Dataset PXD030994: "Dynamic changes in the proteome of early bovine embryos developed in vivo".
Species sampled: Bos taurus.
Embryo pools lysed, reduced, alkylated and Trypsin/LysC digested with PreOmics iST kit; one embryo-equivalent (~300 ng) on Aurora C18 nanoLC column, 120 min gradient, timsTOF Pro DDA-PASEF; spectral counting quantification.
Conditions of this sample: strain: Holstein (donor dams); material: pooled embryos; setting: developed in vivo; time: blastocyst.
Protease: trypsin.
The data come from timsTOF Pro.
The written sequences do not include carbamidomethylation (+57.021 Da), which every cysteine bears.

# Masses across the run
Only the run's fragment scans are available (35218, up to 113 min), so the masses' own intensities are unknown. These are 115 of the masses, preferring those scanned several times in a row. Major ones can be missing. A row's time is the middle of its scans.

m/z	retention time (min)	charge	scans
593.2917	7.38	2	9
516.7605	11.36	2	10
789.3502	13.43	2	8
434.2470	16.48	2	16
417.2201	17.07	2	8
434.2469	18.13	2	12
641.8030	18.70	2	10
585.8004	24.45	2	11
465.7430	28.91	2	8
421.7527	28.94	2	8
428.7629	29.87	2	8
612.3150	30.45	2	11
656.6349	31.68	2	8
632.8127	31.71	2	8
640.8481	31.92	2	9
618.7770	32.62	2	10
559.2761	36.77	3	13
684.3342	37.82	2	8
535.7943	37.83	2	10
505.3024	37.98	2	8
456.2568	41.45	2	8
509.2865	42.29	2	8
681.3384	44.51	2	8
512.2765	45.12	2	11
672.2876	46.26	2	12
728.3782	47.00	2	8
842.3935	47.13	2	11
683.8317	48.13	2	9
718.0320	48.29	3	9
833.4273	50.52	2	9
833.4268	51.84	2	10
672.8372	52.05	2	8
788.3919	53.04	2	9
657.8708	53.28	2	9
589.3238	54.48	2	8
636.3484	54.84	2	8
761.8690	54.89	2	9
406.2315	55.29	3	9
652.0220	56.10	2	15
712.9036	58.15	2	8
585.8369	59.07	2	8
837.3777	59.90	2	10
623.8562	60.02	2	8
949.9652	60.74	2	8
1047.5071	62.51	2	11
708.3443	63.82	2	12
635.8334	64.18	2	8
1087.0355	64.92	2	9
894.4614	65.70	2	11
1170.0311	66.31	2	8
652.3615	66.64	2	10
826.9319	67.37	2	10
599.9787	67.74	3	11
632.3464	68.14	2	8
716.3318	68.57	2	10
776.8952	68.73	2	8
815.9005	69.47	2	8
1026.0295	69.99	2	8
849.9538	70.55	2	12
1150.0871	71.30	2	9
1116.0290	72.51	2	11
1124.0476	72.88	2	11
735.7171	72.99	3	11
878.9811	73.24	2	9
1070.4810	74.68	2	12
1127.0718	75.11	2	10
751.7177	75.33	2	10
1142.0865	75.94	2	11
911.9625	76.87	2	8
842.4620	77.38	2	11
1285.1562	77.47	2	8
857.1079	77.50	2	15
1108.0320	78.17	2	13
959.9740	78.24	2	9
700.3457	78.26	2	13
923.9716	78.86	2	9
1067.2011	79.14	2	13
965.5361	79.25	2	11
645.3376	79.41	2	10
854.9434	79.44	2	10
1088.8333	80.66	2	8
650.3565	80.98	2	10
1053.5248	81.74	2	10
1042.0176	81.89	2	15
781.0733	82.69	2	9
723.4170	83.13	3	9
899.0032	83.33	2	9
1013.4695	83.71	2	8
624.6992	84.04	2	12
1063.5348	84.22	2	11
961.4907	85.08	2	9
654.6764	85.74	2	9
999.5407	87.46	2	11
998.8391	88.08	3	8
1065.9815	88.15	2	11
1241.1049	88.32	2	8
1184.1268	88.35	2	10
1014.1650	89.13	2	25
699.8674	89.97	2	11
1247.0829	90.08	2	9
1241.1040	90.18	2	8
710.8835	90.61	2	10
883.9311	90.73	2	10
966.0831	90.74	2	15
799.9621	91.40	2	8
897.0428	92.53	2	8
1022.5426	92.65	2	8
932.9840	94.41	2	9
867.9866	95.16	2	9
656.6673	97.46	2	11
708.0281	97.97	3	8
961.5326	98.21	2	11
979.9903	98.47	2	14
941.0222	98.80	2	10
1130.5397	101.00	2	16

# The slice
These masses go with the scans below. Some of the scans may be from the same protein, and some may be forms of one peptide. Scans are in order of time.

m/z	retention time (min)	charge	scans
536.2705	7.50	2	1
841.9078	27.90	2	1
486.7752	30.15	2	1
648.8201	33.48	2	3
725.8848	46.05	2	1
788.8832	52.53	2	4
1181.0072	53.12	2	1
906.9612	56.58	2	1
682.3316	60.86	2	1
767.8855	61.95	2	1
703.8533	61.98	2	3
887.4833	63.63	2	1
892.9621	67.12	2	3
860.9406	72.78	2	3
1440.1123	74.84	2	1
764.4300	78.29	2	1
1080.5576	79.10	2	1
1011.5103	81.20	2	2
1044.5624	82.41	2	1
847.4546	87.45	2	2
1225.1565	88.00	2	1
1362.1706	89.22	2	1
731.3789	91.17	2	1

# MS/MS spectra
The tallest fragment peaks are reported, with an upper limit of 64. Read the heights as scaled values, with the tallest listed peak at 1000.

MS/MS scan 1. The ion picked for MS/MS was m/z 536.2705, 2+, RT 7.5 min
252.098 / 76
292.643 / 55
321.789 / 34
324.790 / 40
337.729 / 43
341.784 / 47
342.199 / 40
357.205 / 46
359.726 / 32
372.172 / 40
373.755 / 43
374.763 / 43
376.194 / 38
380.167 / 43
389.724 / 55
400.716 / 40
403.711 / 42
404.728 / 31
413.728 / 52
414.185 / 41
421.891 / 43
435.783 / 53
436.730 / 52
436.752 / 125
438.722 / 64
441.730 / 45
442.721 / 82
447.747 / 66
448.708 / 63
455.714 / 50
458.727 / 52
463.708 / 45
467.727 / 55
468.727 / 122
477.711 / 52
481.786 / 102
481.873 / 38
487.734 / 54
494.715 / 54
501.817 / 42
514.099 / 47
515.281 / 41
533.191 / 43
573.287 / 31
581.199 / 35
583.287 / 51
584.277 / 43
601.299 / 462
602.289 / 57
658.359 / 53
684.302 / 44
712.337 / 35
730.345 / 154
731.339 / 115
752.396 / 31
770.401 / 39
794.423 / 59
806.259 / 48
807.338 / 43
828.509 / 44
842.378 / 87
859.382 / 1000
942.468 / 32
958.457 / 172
Assignments: y5-NH3++ at 292.643; b3+ at 342.199; y3+ at 376.194; y5-H2O+ at 583.287; y5-NH3+ at 584.277; y5+ at 601.299; y6-H2O+ at 712.337; y6+ at 730.345; y7-NH3+ at 842.378; y7+ at 859.382; y8+ at 958.457
Proposed sequence: IVEEPQSNR
P(correct): 99%
Could also be: nothing close

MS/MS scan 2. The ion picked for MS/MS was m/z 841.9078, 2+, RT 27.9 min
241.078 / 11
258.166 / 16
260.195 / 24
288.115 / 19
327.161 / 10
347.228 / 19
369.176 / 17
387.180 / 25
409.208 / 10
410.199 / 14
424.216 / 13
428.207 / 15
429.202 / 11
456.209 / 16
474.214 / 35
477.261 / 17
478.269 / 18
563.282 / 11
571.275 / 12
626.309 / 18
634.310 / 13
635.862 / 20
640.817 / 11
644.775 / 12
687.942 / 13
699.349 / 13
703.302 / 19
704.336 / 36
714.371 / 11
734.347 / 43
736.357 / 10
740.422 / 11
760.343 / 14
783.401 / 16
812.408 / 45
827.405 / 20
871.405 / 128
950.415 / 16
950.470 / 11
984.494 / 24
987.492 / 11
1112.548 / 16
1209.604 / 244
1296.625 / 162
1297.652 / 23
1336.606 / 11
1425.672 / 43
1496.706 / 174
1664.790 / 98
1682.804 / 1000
Assignments: y2+ at 260.195; internal AES at 288.115; y3+ at 347.228; b4-H2O+ at 369.176; b4+ at 387.180; b5-H2O+ at 456.209; b5+ at 474.214; b6+ at 571.275; b13-H2O++ at 703.302; y12-H2O++ at 704.336; y6+ at 734.347; b14-NH3++ at 760.343; b8+ at 812.408; y7+ at 871.405; y8+ at 984.494; y9+ at 1112.548; y10+ at 1209.604; y11+ at 1296.625; b12+ at 1336.606; y12+ at 1425.672; y13+ at 1496.706; prec+ at 1682.804
Proposed sequence: SVAESPQLHEEESLK
P(correct): 99%
Could also be: nothing close

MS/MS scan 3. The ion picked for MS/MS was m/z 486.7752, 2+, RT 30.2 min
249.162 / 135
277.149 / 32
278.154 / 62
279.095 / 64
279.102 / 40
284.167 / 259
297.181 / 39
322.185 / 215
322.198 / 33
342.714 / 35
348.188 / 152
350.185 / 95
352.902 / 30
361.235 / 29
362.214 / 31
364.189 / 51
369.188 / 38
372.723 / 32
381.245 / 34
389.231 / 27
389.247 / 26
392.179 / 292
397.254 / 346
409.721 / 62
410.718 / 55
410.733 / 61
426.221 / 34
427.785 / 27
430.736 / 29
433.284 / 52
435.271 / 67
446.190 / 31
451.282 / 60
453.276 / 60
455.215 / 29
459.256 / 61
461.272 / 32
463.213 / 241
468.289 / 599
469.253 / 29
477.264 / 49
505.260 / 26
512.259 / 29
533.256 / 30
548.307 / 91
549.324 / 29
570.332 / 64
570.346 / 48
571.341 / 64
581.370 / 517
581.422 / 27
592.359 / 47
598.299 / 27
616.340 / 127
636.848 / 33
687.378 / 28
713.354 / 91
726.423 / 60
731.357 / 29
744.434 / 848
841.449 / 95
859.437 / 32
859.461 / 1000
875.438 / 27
Assignments: internal DY at 279.095; y2+ at 284.167; internal ALH at 322.185; internal YIA at 348.188; a3+ at 364.189; y6++ at 372.723; b3+ at 392.179; y3+ at 397.254; internal IALH at 435.271; internal YIAL at 461.272; internal DYIA at 463.213; y4+ at 468.289; a4+ at 477.264; b4+ at 505.260; y5+ at 581.370; y6+ at 744.434; y7-H2O+ at 841.449; y7+ at 859.461
Proposed sequence: LDYIALHK
P(correct): 99%
Could also be: nothing close

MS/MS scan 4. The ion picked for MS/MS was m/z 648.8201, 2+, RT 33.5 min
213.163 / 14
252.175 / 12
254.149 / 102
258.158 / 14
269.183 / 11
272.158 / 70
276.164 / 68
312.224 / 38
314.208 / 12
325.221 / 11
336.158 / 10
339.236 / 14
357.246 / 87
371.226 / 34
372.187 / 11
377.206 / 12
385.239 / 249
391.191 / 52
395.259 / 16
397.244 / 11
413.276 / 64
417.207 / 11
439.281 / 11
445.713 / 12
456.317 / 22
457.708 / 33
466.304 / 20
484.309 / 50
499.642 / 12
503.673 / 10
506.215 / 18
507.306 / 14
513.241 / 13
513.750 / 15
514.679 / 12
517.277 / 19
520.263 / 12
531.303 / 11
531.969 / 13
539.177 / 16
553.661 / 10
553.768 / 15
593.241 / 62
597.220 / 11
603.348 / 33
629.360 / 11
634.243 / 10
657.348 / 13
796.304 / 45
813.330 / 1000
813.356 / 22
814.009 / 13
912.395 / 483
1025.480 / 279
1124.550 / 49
Assignments: b3-H2O+ at 254.149; y2-H2O+ at 258.158; b3+ at 272.158; y2+ at 276.164; internal VLV at 312.224; a4+ at 357.246; b4+ at 385.239; y3+ at 391.191; b5-H2O+ at 466.304; b5+ at 484.309; y4+ at 506.215; y9++ at 513.241; y10-H2O++ at 553.768; y5+ at 593.241; b6-H2O+ at 629.360; y7-NH3+ at 796.304; y7+ at 813.330; y8+ at 912.395; y9+ at 1025.480; y10+ at 1124.550
Proposed sequence: ATVLVYGSDDTR
P(correct): 99%
Could also be: nothing close

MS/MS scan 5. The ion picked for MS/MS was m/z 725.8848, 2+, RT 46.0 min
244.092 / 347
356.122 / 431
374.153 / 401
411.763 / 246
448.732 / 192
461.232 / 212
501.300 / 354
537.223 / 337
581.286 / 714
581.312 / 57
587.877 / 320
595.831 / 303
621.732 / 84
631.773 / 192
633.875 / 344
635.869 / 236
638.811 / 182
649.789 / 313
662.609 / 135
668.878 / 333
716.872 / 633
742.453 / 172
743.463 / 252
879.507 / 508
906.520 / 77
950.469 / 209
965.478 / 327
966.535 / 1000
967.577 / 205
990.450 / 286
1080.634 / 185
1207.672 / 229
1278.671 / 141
Assignments: b2+ at 244.092; y10-NH3++ at 595.831; prec-H2O++ at 716.872; y6+ at 742.453; y7+ at 879.507; b8+ at 950.469; y8+ at 966.535; y10+ at 1207.672
Proposed sequence: DQQLSHLQNLVR
P(correct): 90%
Could also be: nothing close

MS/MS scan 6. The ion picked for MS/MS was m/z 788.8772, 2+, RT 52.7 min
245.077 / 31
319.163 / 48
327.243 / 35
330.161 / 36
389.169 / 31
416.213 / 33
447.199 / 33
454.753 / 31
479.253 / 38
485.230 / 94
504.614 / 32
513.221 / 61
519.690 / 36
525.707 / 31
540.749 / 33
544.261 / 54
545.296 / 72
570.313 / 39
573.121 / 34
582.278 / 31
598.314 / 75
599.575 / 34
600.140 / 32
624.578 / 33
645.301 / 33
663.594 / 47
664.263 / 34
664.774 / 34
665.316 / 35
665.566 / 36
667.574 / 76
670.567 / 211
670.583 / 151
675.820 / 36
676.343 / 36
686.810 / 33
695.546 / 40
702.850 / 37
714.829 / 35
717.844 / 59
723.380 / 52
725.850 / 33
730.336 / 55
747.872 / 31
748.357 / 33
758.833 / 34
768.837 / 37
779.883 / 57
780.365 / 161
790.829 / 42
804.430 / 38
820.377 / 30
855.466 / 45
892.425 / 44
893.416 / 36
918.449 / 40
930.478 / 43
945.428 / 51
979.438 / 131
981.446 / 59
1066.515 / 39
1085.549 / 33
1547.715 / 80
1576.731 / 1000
Assignments: b6+ at 485.230; y4+ at 545.296; y10++ at 582.278; b7+ at 598.314; y13++ at 717.844; prec-H2O++ at 779.883; prec-NH3++ at 780.365; y7+ at 892.425; y8+ at 979.438
Proposed sequence: AAAEAALSM[Oxidation]AEEQIR
P(correct): 90%
Could also be: nothing close

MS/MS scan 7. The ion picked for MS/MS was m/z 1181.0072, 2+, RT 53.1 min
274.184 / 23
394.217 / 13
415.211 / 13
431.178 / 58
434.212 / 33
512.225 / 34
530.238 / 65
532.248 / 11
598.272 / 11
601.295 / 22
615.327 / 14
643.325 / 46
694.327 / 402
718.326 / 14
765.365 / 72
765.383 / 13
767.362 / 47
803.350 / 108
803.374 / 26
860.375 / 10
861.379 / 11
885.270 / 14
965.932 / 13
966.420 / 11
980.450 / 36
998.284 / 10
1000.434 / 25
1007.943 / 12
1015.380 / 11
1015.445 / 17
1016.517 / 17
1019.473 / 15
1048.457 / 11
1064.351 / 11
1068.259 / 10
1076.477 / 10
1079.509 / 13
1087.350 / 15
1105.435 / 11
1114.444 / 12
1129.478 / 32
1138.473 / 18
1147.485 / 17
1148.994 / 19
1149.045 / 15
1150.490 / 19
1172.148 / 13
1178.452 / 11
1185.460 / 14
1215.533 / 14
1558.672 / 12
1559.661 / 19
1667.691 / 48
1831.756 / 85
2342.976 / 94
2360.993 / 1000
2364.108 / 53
Assignments: y2+ at 274.184; b4+ at 431.178; y3+ at 434.212; b5-H2O+ at 512.225; b5+ at 530.238; a6+ at 615.327; b6+ at 643.325; y5+ at 694.327; y6+ at 765.365; b7+ at 803.350; b8+ at 860.375; y17++ at 965.932; y8+ at 980.450; b10-H2O+ at 1000.434; y18++ at 1015.445; b11-H2O+ at 1129.478; b11+ at 1147.485; prec-CH4SO++ at 1148.994; y14+ at 1558.672; b16+ at 1667.691; y16+ at 1831.756; prec+ at 2360.993
Proposed sequence: DSEVVLCGGTESM[Oxidation]SQAPYCVR
P(correct): 99%
Could also be: nothing close

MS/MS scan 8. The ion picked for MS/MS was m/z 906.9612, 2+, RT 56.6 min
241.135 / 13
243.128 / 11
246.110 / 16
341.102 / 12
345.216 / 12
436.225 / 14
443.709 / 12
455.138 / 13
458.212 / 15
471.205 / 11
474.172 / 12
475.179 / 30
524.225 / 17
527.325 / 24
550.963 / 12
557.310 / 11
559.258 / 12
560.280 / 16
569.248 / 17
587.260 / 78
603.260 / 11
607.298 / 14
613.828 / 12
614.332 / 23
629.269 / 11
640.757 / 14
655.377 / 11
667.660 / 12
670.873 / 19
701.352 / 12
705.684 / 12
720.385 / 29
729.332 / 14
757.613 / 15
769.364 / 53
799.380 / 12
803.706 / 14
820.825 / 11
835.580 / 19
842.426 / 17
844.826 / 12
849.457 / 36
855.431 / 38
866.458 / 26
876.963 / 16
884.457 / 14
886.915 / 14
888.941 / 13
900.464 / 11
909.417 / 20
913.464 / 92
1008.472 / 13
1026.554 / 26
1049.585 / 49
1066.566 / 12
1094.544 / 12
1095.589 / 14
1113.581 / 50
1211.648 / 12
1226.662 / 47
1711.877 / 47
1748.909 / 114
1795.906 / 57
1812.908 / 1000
Assignments: y5-CH4SO+ at 527.325; b6+ at 587.260; b8-H2O+ at 769.364; b9+ at 900.464; y9+ at 913.464; y10+ at 1026.554; y11-CH4SO+ at 1049.585; b11+ at 1094.544; y11+ at 1113.581; y12+ at 1226.662
Proposed sequence: EGDTAILSLGHGAM[Oxidation]VAVR
P(correct): 90%
Could also be: nothing close

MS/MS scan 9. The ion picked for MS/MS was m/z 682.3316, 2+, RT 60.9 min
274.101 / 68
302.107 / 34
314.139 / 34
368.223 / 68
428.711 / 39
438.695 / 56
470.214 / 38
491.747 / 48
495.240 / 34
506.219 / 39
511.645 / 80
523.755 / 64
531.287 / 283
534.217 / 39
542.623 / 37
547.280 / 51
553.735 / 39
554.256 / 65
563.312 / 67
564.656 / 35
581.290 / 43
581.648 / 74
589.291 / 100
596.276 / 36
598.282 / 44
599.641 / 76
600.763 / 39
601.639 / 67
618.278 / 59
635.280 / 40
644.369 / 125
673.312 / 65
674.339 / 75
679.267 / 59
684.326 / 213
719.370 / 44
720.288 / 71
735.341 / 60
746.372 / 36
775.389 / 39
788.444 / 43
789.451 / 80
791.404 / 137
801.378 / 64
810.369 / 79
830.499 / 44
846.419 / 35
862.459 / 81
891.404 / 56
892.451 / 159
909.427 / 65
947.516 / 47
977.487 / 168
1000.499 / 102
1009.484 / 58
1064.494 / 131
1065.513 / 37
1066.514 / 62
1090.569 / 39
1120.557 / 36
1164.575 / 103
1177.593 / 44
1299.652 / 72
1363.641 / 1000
Assignments: internal GDT at 274.101; y3+ at 368.223; y8-H2O++ at 495.240; y9-H2O++ at 523.755; y4+ at 531.287; y10++ at 589.291; y5+ at 644.369; prec-H2O++ at 673.312; b7+ at 720.288; y6+ at 791.404; y7+ at 892.451; y9-CH4SO+ at 1000.499; y9+ at 1064.494; y10+ at 1177.593; prec+ at 1363.641
Proposed sequence: ADIGDTM[Oxidation]IYLVH
P(correct): 99%
Could also be: nothing close

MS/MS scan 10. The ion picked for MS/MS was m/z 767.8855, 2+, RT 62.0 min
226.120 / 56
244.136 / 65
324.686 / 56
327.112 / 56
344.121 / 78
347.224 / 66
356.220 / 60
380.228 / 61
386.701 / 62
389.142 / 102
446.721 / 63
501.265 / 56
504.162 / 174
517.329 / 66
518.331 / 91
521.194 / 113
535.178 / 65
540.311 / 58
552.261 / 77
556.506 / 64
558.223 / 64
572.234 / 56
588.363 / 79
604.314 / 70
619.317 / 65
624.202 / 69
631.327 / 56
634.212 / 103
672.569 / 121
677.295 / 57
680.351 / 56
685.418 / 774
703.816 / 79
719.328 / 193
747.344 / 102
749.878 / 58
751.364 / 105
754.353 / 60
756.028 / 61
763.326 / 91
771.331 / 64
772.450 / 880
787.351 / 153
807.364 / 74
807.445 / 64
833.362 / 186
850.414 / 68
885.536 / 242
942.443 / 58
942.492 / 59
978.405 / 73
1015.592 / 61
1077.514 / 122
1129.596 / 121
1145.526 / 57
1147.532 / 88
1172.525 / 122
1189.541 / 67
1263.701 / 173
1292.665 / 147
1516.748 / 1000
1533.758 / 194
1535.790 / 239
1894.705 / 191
Assignments: y3+ at 347.224; b3-NH3+ at 389.142; b4-NH3+ at 504.162; y5+ at 517.329; b4+ at 521.194; y6+ at 588.363; y7+ at 685.418; b6+ at 763.326; y8+ at 772.450; y9+ at 885.536; y11+ at 1129.596; y12+ at 1292.665
Proposed sequence: QNYDELSPAGLISK
P(correct): 99%
Could also be: nothing close

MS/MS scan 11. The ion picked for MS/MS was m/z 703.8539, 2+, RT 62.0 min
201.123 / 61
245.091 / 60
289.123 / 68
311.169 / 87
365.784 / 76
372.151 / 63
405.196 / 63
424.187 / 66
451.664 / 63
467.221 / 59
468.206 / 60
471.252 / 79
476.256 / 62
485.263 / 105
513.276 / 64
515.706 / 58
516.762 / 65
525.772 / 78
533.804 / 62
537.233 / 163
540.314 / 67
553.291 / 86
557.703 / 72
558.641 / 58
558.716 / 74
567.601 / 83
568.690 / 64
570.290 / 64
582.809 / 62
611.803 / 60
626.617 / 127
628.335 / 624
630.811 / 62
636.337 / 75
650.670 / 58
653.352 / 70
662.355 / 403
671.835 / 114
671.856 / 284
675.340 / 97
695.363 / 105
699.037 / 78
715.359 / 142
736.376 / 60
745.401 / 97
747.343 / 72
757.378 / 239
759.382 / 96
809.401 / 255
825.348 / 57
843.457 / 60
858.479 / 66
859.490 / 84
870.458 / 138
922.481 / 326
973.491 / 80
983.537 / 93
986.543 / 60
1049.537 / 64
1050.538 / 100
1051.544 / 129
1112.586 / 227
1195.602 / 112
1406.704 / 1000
Assignments: y4-H2O+ at 513.276; b4+ at 537.233; y5+ at 628.335; b6-CH4SO+ at 715.359; y6+ at 757.378; y7+ at 870.458; y8+ at 983.537; y9+ at 1112.586
Proposed sequence: FM[Oxidation]ELLEPLNER
P(correct): 85%
Could also be: nothing close

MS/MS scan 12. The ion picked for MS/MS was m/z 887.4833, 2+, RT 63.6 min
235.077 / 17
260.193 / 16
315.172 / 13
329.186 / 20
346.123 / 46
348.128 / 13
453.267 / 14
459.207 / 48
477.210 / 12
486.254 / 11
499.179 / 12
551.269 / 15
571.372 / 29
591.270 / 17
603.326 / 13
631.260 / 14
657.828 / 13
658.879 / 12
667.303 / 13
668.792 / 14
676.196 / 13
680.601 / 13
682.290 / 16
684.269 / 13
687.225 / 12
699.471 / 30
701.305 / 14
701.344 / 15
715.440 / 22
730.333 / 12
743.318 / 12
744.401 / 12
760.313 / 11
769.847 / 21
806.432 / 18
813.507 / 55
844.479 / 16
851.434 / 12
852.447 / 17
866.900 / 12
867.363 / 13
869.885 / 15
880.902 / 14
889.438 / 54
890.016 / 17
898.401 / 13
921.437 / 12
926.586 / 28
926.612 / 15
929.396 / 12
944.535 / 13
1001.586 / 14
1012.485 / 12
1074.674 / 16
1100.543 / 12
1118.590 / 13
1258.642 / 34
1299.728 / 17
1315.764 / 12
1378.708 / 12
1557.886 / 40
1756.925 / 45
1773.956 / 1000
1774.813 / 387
Assignments: y2+ at 260.193; b3+ at 346.123; b4+ at 459.207; y5+ at 571.372; b6-NH3+ at 684.269; y6+ at 699.471; b6+ at 701.305; b12++ at 701.344; y7+ at 813.507; y8+ at 926.612; y11+ at 1315.764; y13+ at 1557.886; prec+ at 1773.956
Proposed sequence: SEEINQFLNKPTLLK
P(correct): 90%
Could also be: nothing close

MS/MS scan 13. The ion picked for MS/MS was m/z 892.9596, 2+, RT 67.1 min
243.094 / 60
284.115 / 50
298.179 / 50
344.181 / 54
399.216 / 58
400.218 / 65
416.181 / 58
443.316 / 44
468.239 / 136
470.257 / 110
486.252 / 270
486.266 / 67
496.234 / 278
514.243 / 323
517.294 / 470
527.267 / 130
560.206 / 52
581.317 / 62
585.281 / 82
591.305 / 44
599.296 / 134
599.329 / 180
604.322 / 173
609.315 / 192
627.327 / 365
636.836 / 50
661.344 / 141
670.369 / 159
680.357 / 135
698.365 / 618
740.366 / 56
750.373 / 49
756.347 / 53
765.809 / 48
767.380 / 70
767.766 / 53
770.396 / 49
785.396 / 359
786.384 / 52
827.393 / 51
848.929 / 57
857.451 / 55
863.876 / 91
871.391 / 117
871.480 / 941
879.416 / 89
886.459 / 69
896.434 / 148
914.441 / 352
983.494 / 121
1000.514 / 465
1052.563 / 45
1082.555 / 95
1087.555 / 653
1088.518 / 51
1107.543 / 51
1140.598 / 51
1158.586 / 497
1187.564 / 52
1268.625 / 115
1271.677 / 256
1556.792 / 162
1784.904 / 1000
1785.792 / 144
Assignments: a5+ at 486.252; b5-H2O+ at 496.234; b5+ at 514.243; y5+ at 517.294; a6+ at 599.329; y6+ at 604.322; b6-H2O+ at 609.315; b6+ at 627.327; y7+ at 661.344; a7+ at 670.369; b7-H2O+ at 680.357; b7+ at 698.365; b8-H2O+ at 767.380; y16-NH3++ at 770.396; b8+ at 785.396; y9+ at 871.480; b9-H2O+ at 896.434; b9+ at 914.441; y10-NH3+ at 983.494; y10+ at 1000.514; y11+ at 1087.555; y12+ at 1158.586; b13+ at 1268.625; y13+ at 1271.677; y16+ at 1556.792; prec+ at 1784.904
Proposed sequence: EVDGLLASEPLGSPVSSK
P(correct): 99%
Could also be: nothing close

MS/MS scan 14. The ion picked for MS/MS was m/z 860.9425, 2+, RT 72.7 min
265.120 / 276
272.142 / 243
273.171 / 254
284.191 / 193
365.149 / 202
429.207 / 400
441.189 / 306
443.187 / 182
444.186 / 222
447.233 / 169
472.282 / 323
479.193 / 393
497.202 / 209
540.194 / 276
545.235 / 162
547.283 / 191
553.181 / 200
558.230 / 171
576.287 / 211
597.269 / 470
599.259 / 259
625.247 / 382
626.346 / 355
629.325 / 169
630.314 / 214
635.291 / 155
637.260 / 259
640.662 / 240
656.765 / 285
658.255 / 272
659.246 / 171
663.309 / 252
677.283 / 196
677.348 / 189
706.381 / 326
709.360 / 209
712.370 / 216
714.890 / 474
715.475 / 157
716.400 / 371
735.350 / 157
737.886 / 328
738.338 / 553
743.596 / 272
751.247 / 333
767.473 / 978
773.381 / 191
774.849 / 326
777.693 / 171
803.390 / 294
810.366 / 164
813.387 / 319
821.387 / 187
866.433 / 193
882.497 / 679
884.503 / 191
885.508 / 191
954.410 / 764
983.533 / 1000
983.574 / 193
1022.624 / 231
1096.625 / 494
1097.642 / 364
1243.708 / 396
Assignments: a2+ at 265.120; y4+ at 472.282; b5+ at 625.247; y13-NH3++ at 706.381; y13++ at 714.890; b6+ at 738.338; y7+ at 767.473; y8+ at 882.497; b8+ at 954.410; y9+ at 983.533; y10+ at 1096.625; y11+ at 1243.708
Proposed sequence: YEQGFITDPVVLSPR
P(correct): 99%
Could also be: nothing close

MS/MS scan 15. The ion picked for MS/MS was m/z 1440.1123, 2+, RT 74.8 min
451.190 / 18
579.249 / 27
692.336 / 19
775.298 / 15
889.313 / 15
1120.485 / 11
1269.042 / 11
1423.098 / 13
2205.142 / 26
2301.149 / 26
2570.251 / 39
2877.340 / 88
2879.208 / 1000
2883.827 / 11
Assignments: y3+ at 451.190; y4+ at 579.249; y5+ at 692.336; b7+ at 775.298; b8-NH3+ at 889.313; b10+ at 1120.485; prec+ at 2879.208
Proposed sequence: EAQNTCAMLTTFNEIDM[Oxidation]SNIQEM[Oxidation]R
P(correct): 55%
Could also be: nothing close

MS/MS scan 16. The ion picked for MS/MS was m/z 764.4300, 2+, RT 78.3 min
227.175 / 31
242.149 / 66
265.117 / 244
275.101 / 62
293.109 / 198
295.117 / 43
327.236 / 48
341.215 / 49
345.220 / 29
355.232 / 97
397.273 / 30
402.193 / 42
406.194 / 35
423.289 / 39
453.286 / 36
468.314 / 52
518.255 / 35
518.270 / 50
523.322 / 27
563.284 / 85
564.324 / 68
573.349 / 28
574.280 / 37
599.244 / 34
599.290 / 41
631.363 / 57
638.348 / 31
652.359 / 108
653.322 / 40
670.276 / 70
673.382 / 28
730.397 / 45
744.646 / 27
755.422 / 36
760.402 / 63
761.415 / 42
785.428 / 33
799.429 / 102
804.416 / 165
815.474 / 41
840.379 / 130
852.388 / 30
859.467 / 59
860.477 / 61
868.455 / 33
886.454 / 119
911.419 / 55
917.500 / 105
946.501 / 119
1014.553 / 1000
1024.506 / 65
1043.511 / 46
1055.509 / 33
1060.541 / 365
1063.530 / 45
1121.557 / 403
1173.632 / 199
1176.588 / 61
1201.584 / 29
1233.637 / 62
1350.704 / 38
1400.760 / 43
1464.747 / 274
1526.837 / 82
Assignments: b3+ at 242.149; a4+ at 327.236; internal LLN at 341.215; b4+ at 355.232; b5+ at 468.314; y4+ at 518.270; y5+ at 631.363; b7-NH3+ at 652.359; prec-H2O++ at 755.422; y6+ at 760.402; y7+ at 859.467; y7+ isotope at 860.477; y8+ at 946.501; y9-NH3+ at 1043.511; y9+ at 1060.541; y10+ at 1173.632
Proposed sequence: GALLLNSVELEELK
P(correct): 99%
Could also be: nothing close

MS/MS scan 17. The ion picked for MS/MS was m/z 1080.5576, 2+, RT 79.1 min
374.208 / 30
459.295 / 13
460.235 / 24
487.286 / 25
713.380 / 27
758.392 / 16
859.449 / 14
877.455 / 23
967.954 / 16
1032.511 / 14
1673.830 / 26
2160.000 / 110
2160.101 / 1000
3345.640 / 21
Assignments: b3+ at 374.208; a4+ at 459.295; y4+ at 460.235; b4+ at 487.286; b6+ at 713.380; y7+ at 758.392; y8+ at 859.449; y15+ at 1673.830; prec+ at 2160.101
Proposed sequence: LPYLPEYPSQLTGQLPSEK
P(correct): 90%
Could also be: nothing close

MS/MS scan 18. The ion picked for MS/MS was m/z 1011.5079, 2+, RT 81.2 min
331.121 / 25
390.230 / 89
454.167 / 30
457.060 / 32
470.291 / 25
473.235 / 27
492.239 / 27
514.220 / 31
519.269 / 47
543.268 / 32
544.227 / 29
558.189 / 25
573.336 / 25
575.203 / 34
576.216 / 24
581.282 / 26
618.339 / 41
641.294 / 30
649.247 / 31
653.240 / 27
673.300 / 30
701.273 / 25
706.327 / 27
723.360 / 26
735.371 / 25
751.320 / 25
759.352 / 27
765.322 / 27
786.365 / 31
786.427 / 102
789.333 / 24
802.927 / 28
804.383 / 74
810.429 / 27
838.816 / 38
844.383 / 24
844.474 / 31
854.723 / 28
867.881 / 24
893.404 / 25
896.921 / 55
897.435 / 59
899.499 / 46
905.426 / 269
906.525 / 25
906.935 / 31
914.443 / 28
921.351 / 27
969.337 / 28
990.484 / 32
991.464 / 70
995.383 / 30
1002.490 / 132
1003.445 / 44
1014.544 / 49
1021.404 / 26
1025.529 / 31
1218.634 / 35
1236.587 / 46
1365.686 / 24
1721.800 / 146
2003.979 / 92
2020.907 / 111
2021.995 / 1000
Assignments: internal SQD at 331.121; y4+ at 390.230; internal FDLP at 473.235; y5+ at 519.269; b5+ at 543.268; y6+ at 618.339; b7-H2O+ at 786.365; y8+ at 786.427; b7+ at 804.383; b8-NH3+ at 844.383; y17-NH3++ at 896.921; y9+ at 899.499; y17++ at 905.426; b9-NH3+ at 991.464; prec-H2O++ at 1002.490; y10+ at 1014.544; y12+ at 1218.634; b11+ at 1236.587; y13+ at 1365.686; prec+ at 2021.995
Proposed sequence: LVSQDNFGFDLPAVEAATK
P(correct): 99%
Could also be: nothing close

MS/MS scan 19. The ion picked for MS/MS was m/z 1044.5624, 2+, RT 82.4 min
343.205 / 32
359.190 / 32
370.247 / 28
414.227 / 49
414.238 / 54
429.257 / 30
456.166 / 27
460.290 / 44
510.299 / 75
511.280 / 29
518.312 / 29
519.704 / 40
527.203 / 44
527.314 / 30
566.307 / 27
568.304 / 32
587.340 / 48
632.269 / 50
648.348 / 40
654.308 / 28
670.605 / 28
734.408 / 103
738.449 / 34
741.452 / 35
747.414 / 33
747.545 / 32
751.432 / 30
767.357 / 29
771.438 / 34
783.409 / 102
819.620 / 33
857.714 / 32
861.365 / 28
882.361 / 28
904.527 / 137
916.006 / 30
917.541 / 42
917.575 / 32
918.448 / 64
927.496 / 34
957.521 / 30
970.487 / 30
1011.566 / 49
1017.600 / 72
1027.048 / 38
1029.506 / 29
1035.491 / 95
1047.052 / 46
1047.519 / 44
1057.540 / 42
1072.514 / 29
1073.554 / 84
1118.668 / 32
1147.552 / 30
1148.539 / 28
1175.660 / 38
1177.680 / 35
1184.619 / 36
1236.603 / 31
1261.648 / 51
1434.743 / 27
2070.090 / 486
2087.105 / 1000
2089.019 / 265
Assignments: b4+ at 414.238; b5-NH3+ at 510.299; b5+ at 527.314; y5+ at 587.340; y6+ at 734.408; y8+ at 904.527; b9+ at 970.487; y9+ at 1017.600; y10+ at 1118.668; y11+ at 1175.660; b11+ at 1184.619
Proposed sequence: QLTALQEEGTLGIFQAQLK
P(correct): 90%
Could also be: nothing close

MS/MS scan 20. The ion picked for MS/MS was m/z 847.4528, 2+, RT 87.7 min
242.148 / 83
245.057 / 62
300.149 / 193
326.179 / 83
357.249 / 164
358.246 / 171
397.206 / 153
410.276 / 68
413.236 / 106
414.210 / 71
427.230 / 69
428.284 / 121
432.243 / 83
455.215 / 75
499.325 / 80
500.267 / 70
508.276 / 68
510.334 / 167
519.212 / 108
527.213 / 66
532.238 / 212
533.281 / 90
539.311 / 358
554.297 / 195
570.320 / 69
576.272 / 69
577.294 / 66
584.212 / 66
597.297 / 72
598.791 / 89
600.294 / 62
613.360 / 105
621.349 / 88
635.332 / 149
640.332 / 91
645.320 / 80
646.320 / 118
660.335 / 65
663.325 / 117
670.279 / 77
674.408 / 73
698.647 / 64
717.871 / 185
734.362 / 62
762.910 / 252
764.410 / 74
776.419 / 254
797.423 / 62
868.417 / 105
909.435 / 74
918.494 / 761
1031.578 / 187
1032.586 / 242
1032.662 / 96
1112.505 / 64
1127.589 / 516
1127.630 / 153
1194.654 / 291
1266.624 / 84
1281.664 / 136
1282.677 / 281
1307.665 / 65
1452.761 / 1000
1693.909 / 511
Assignments: b3+ at 300.149; y3+ at 357.249; y4-H2O+ at 410.276; b4+ at 413.236; y4+ at 428.284; y5+ at 499.325; b5+ at 500.267; y6+ at 613.360; a6+ at 635.332; b6-H2O+ at 645.320; b6+ at 663.325; b7+ at 776.419; b9+ at 918.494; y10+ at 1031.578; y10+ isotope at 1032.586; y11+ at 1194.654; b12+ at 1266.624; y12+ at 1281.664; prec+ at 1693.909
Proposed sequence: ADLISYLAAYNAAPLK
P(correct): 99%
Could also be: nothing close

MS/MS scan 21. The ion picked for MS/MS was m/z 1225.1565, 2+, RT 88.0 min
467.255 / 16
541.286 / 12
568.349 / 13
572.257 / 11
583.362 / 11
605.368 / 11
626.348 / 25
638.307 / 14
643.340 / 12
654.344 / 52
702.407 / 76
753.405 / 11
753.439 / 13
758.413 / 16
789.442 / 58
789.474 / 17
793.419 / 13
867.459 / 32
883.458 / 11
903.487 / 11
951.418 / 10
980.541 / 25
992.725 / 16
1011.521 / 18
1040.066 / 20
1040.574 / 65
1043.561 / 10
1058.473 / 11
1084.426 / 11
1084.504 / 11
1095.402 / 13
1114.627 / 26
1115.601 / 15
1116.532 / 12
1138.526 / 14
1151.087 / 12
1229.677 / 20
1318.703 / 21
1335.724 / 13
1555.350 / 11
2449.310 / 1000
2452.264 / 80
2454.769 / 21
Assignments: y5+ at 605.368; a7+ at 626.348; b7+ at 654.344; y6+ at 702.407; b8+ at 753.405; y7+ at 789.442; b9+ at 867.459; b10+ at 980.541; y20++ at 1040.066; y10+ at 1114.627; b14-NH3+ at 1318.703; b14+ at 1335.724
Proposed sequence: LAADPSVVNLGQGLPDISPPVYVK
P(correct): 90%
Could also be: nothing close

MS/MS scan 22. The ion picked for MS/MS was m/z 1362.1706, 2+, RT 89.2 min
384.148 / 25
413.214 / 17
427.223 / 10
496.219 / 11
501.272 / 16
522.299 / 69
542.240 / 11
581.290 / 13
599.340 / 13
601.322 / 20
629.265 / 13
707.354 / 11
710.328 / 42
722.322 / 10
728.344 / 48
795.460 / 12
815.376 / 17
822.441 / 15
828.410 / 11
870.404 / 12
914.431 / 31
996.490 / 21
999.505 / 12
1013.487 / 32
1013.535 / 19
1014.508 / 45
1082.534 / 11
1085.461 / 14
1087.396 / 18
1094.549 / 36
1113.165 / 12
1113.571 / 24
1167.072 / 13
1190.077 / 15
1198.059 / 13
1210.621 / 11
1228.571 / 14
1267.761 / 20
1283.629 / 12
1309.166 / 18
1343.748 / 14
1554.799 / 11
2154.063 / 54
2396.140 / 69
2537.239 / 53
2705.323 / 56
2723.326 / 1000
Assignments: y4+ at 522.299; b7-H2O+ at 710.328; b7+ at 728.344; b8+ at 815.376; b9+ at 914.431; b10+ at 1013.535; y10+ at 1082.534; b11-H2O+ at 1094.549; y11+ at 1210.621; b13+ at 1283.629; y24+ at 2537.239; prec+ at 2723.326
Proposed sequence: VSPETVDSVVVGNVMQSSSDAIYLAR
P(correct): 90%
Could also be: nothing close

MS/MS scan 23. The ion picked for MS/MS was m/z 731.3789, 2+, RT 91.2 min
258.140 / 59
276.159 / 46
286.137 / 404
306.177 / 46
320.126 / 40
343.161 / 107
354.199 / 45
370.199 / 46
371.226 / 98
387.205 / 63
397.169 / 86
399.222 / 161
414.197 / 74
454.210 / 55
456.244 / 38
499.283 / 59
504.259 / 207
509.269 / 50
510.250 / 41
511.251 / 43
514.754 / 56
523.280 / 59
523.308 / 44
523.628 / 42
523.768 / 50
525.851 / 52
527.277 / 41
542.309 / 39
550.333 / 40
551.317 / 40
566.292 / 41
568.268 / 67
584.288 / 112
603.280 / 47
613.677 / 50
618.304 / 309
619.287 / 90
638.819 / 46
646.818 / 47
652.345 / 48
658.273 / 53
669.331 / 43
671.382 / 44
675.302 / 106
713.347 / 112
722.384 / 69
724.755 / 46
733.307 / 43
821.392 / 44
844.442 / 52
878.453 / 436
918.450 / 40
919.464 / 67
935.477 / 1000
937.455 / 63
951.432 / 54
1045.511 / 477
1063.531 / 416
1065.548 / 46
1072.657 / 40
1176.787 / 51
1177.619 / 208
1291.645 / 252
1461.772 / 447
Assignments: a3+ at 258.140; y2+ at 276.159; b3+ at 286.137; y3-H2O+ at 371.226; b4+ at 399.222; internal DLQG at 414.197; internal LNDL at 456.244; a5+ at 499.283; y4+ at 504.259; b5-H2O+ at 509.269; b5-NH3+ at 510.250; b5+ at 527.277; b6-H2O+ at 566.292; b6+ at 584.288; y5+ at 618.304; b7-H2O+ at 713.347; prec-H2O++ at 722.384; b8+ at 844.442; y7+ at 878.453; y8-NH3+ at 918.450; y8+ at 935.477; y9-H2O+ at 1045.511; y9+ at 1063.531; y11+ at 1291.645
Proposed sequence: GLDLQGFLNDLEK
P(correct): 99%
Could also be: nothing close

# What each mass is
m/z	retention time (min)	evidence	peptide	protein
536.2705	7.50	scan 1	IVEEPQSNR	OXSR1
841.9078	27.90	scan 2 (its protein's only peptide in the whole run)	SVAESPQLHEEESLK	GRP (rests on one peptide)
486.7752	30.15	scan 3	LDYIALHK	IDUA
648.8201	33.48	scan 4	ATVLVYGSDDTR	IDUA
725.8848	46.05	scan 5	DQQLSHLQNLVR	GOLGB1
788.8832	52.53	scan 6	AAAEAALSM[Oxidation]AEEQIR	GOLGB1
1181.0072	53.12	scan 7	DSEVVLCGGTESM[Oxidation]SQAPYCVR	ACAA2
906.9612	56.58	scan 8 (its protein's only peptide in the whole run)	EGDTAILSLGHGAM[Oxidation]VAVR	TRMT61A (rests on one peptide)
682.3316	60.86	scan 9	ADIGDTM[Oxidation]IYLVH	LARS1
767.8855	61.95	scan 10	QNYDELSPAGLISK	GOLGB1
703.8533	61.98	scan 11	FM[Oxidation]ELLEPLNER	SPTBN1
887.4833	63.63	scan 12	SEEINQFLNKPTLLK	GOLGB1
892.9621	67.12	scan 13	EVDGLLASEPLGSPVSSK	ATXN2L
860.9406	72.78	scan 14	YEQGFITDPVVLSPR	IMPDH2
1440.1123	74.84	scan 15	EAQNTCAMLTTFNEIDM[Oxidation]SNIQEM[Oxidation]R (uncertain)	DLST, if the peptide is right
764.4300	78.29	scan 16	GALLLNSVELEELK	GOLGB1
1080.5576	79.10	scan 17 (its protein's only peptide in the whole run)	LPYLPEYPSQLTGQLPSEK	DPPA3 (rests on one peptide)
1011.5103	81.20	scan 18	LVSQDNFGFDLPAVEAATK	SPTBN1
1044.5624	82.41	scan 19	QLTALQEEGTLGIFQAQLK	GOLGB1
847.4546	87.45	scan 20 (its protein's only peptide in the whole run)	ADLISYLAAYNAAPLK	TDP1 (rests on one peptide)
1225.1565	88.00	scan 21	LAADPSVVNLGQGLPDISPPVYVK	KYAT3
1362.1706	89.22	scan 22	VSPETVDSVVVGNVMQSSSDAIYLAR	ACAA2
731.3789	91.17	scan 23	GLDLQGFLNDLEK	GOT1

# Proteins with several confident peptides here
- Scans 3 and 4: 2 peptides of Alpha-L-iduronidase (IDUA, E1BDR2). These scans cover residues 255-262 and 435-446 of its 651 residues.
- Scans 5, 6, 10, 12, 16 and 19: 6 peptides of Golgin B1 (GOLGB1, A0AAA9SMB5). These scans cover residues 438-452, 492-505, 971-984, 2627-2645, 2988-2999 and 3179-3193 of its 3273 residues.
- Scans 7 and 22: 2 peptides of 3-ketoacyl-CoA thiolase, mitochondrial (ACAA2, Q3T0R7). These scans cover residues 46-71 and 110-130 of its 397 residues.
- Scans 11 and 18: 2 peptides of Spectrin beta chain (SPTBN1, A0A3Q1MXU7). These scans cover residues 444-462 and 1467-1477 of its 2363 residues.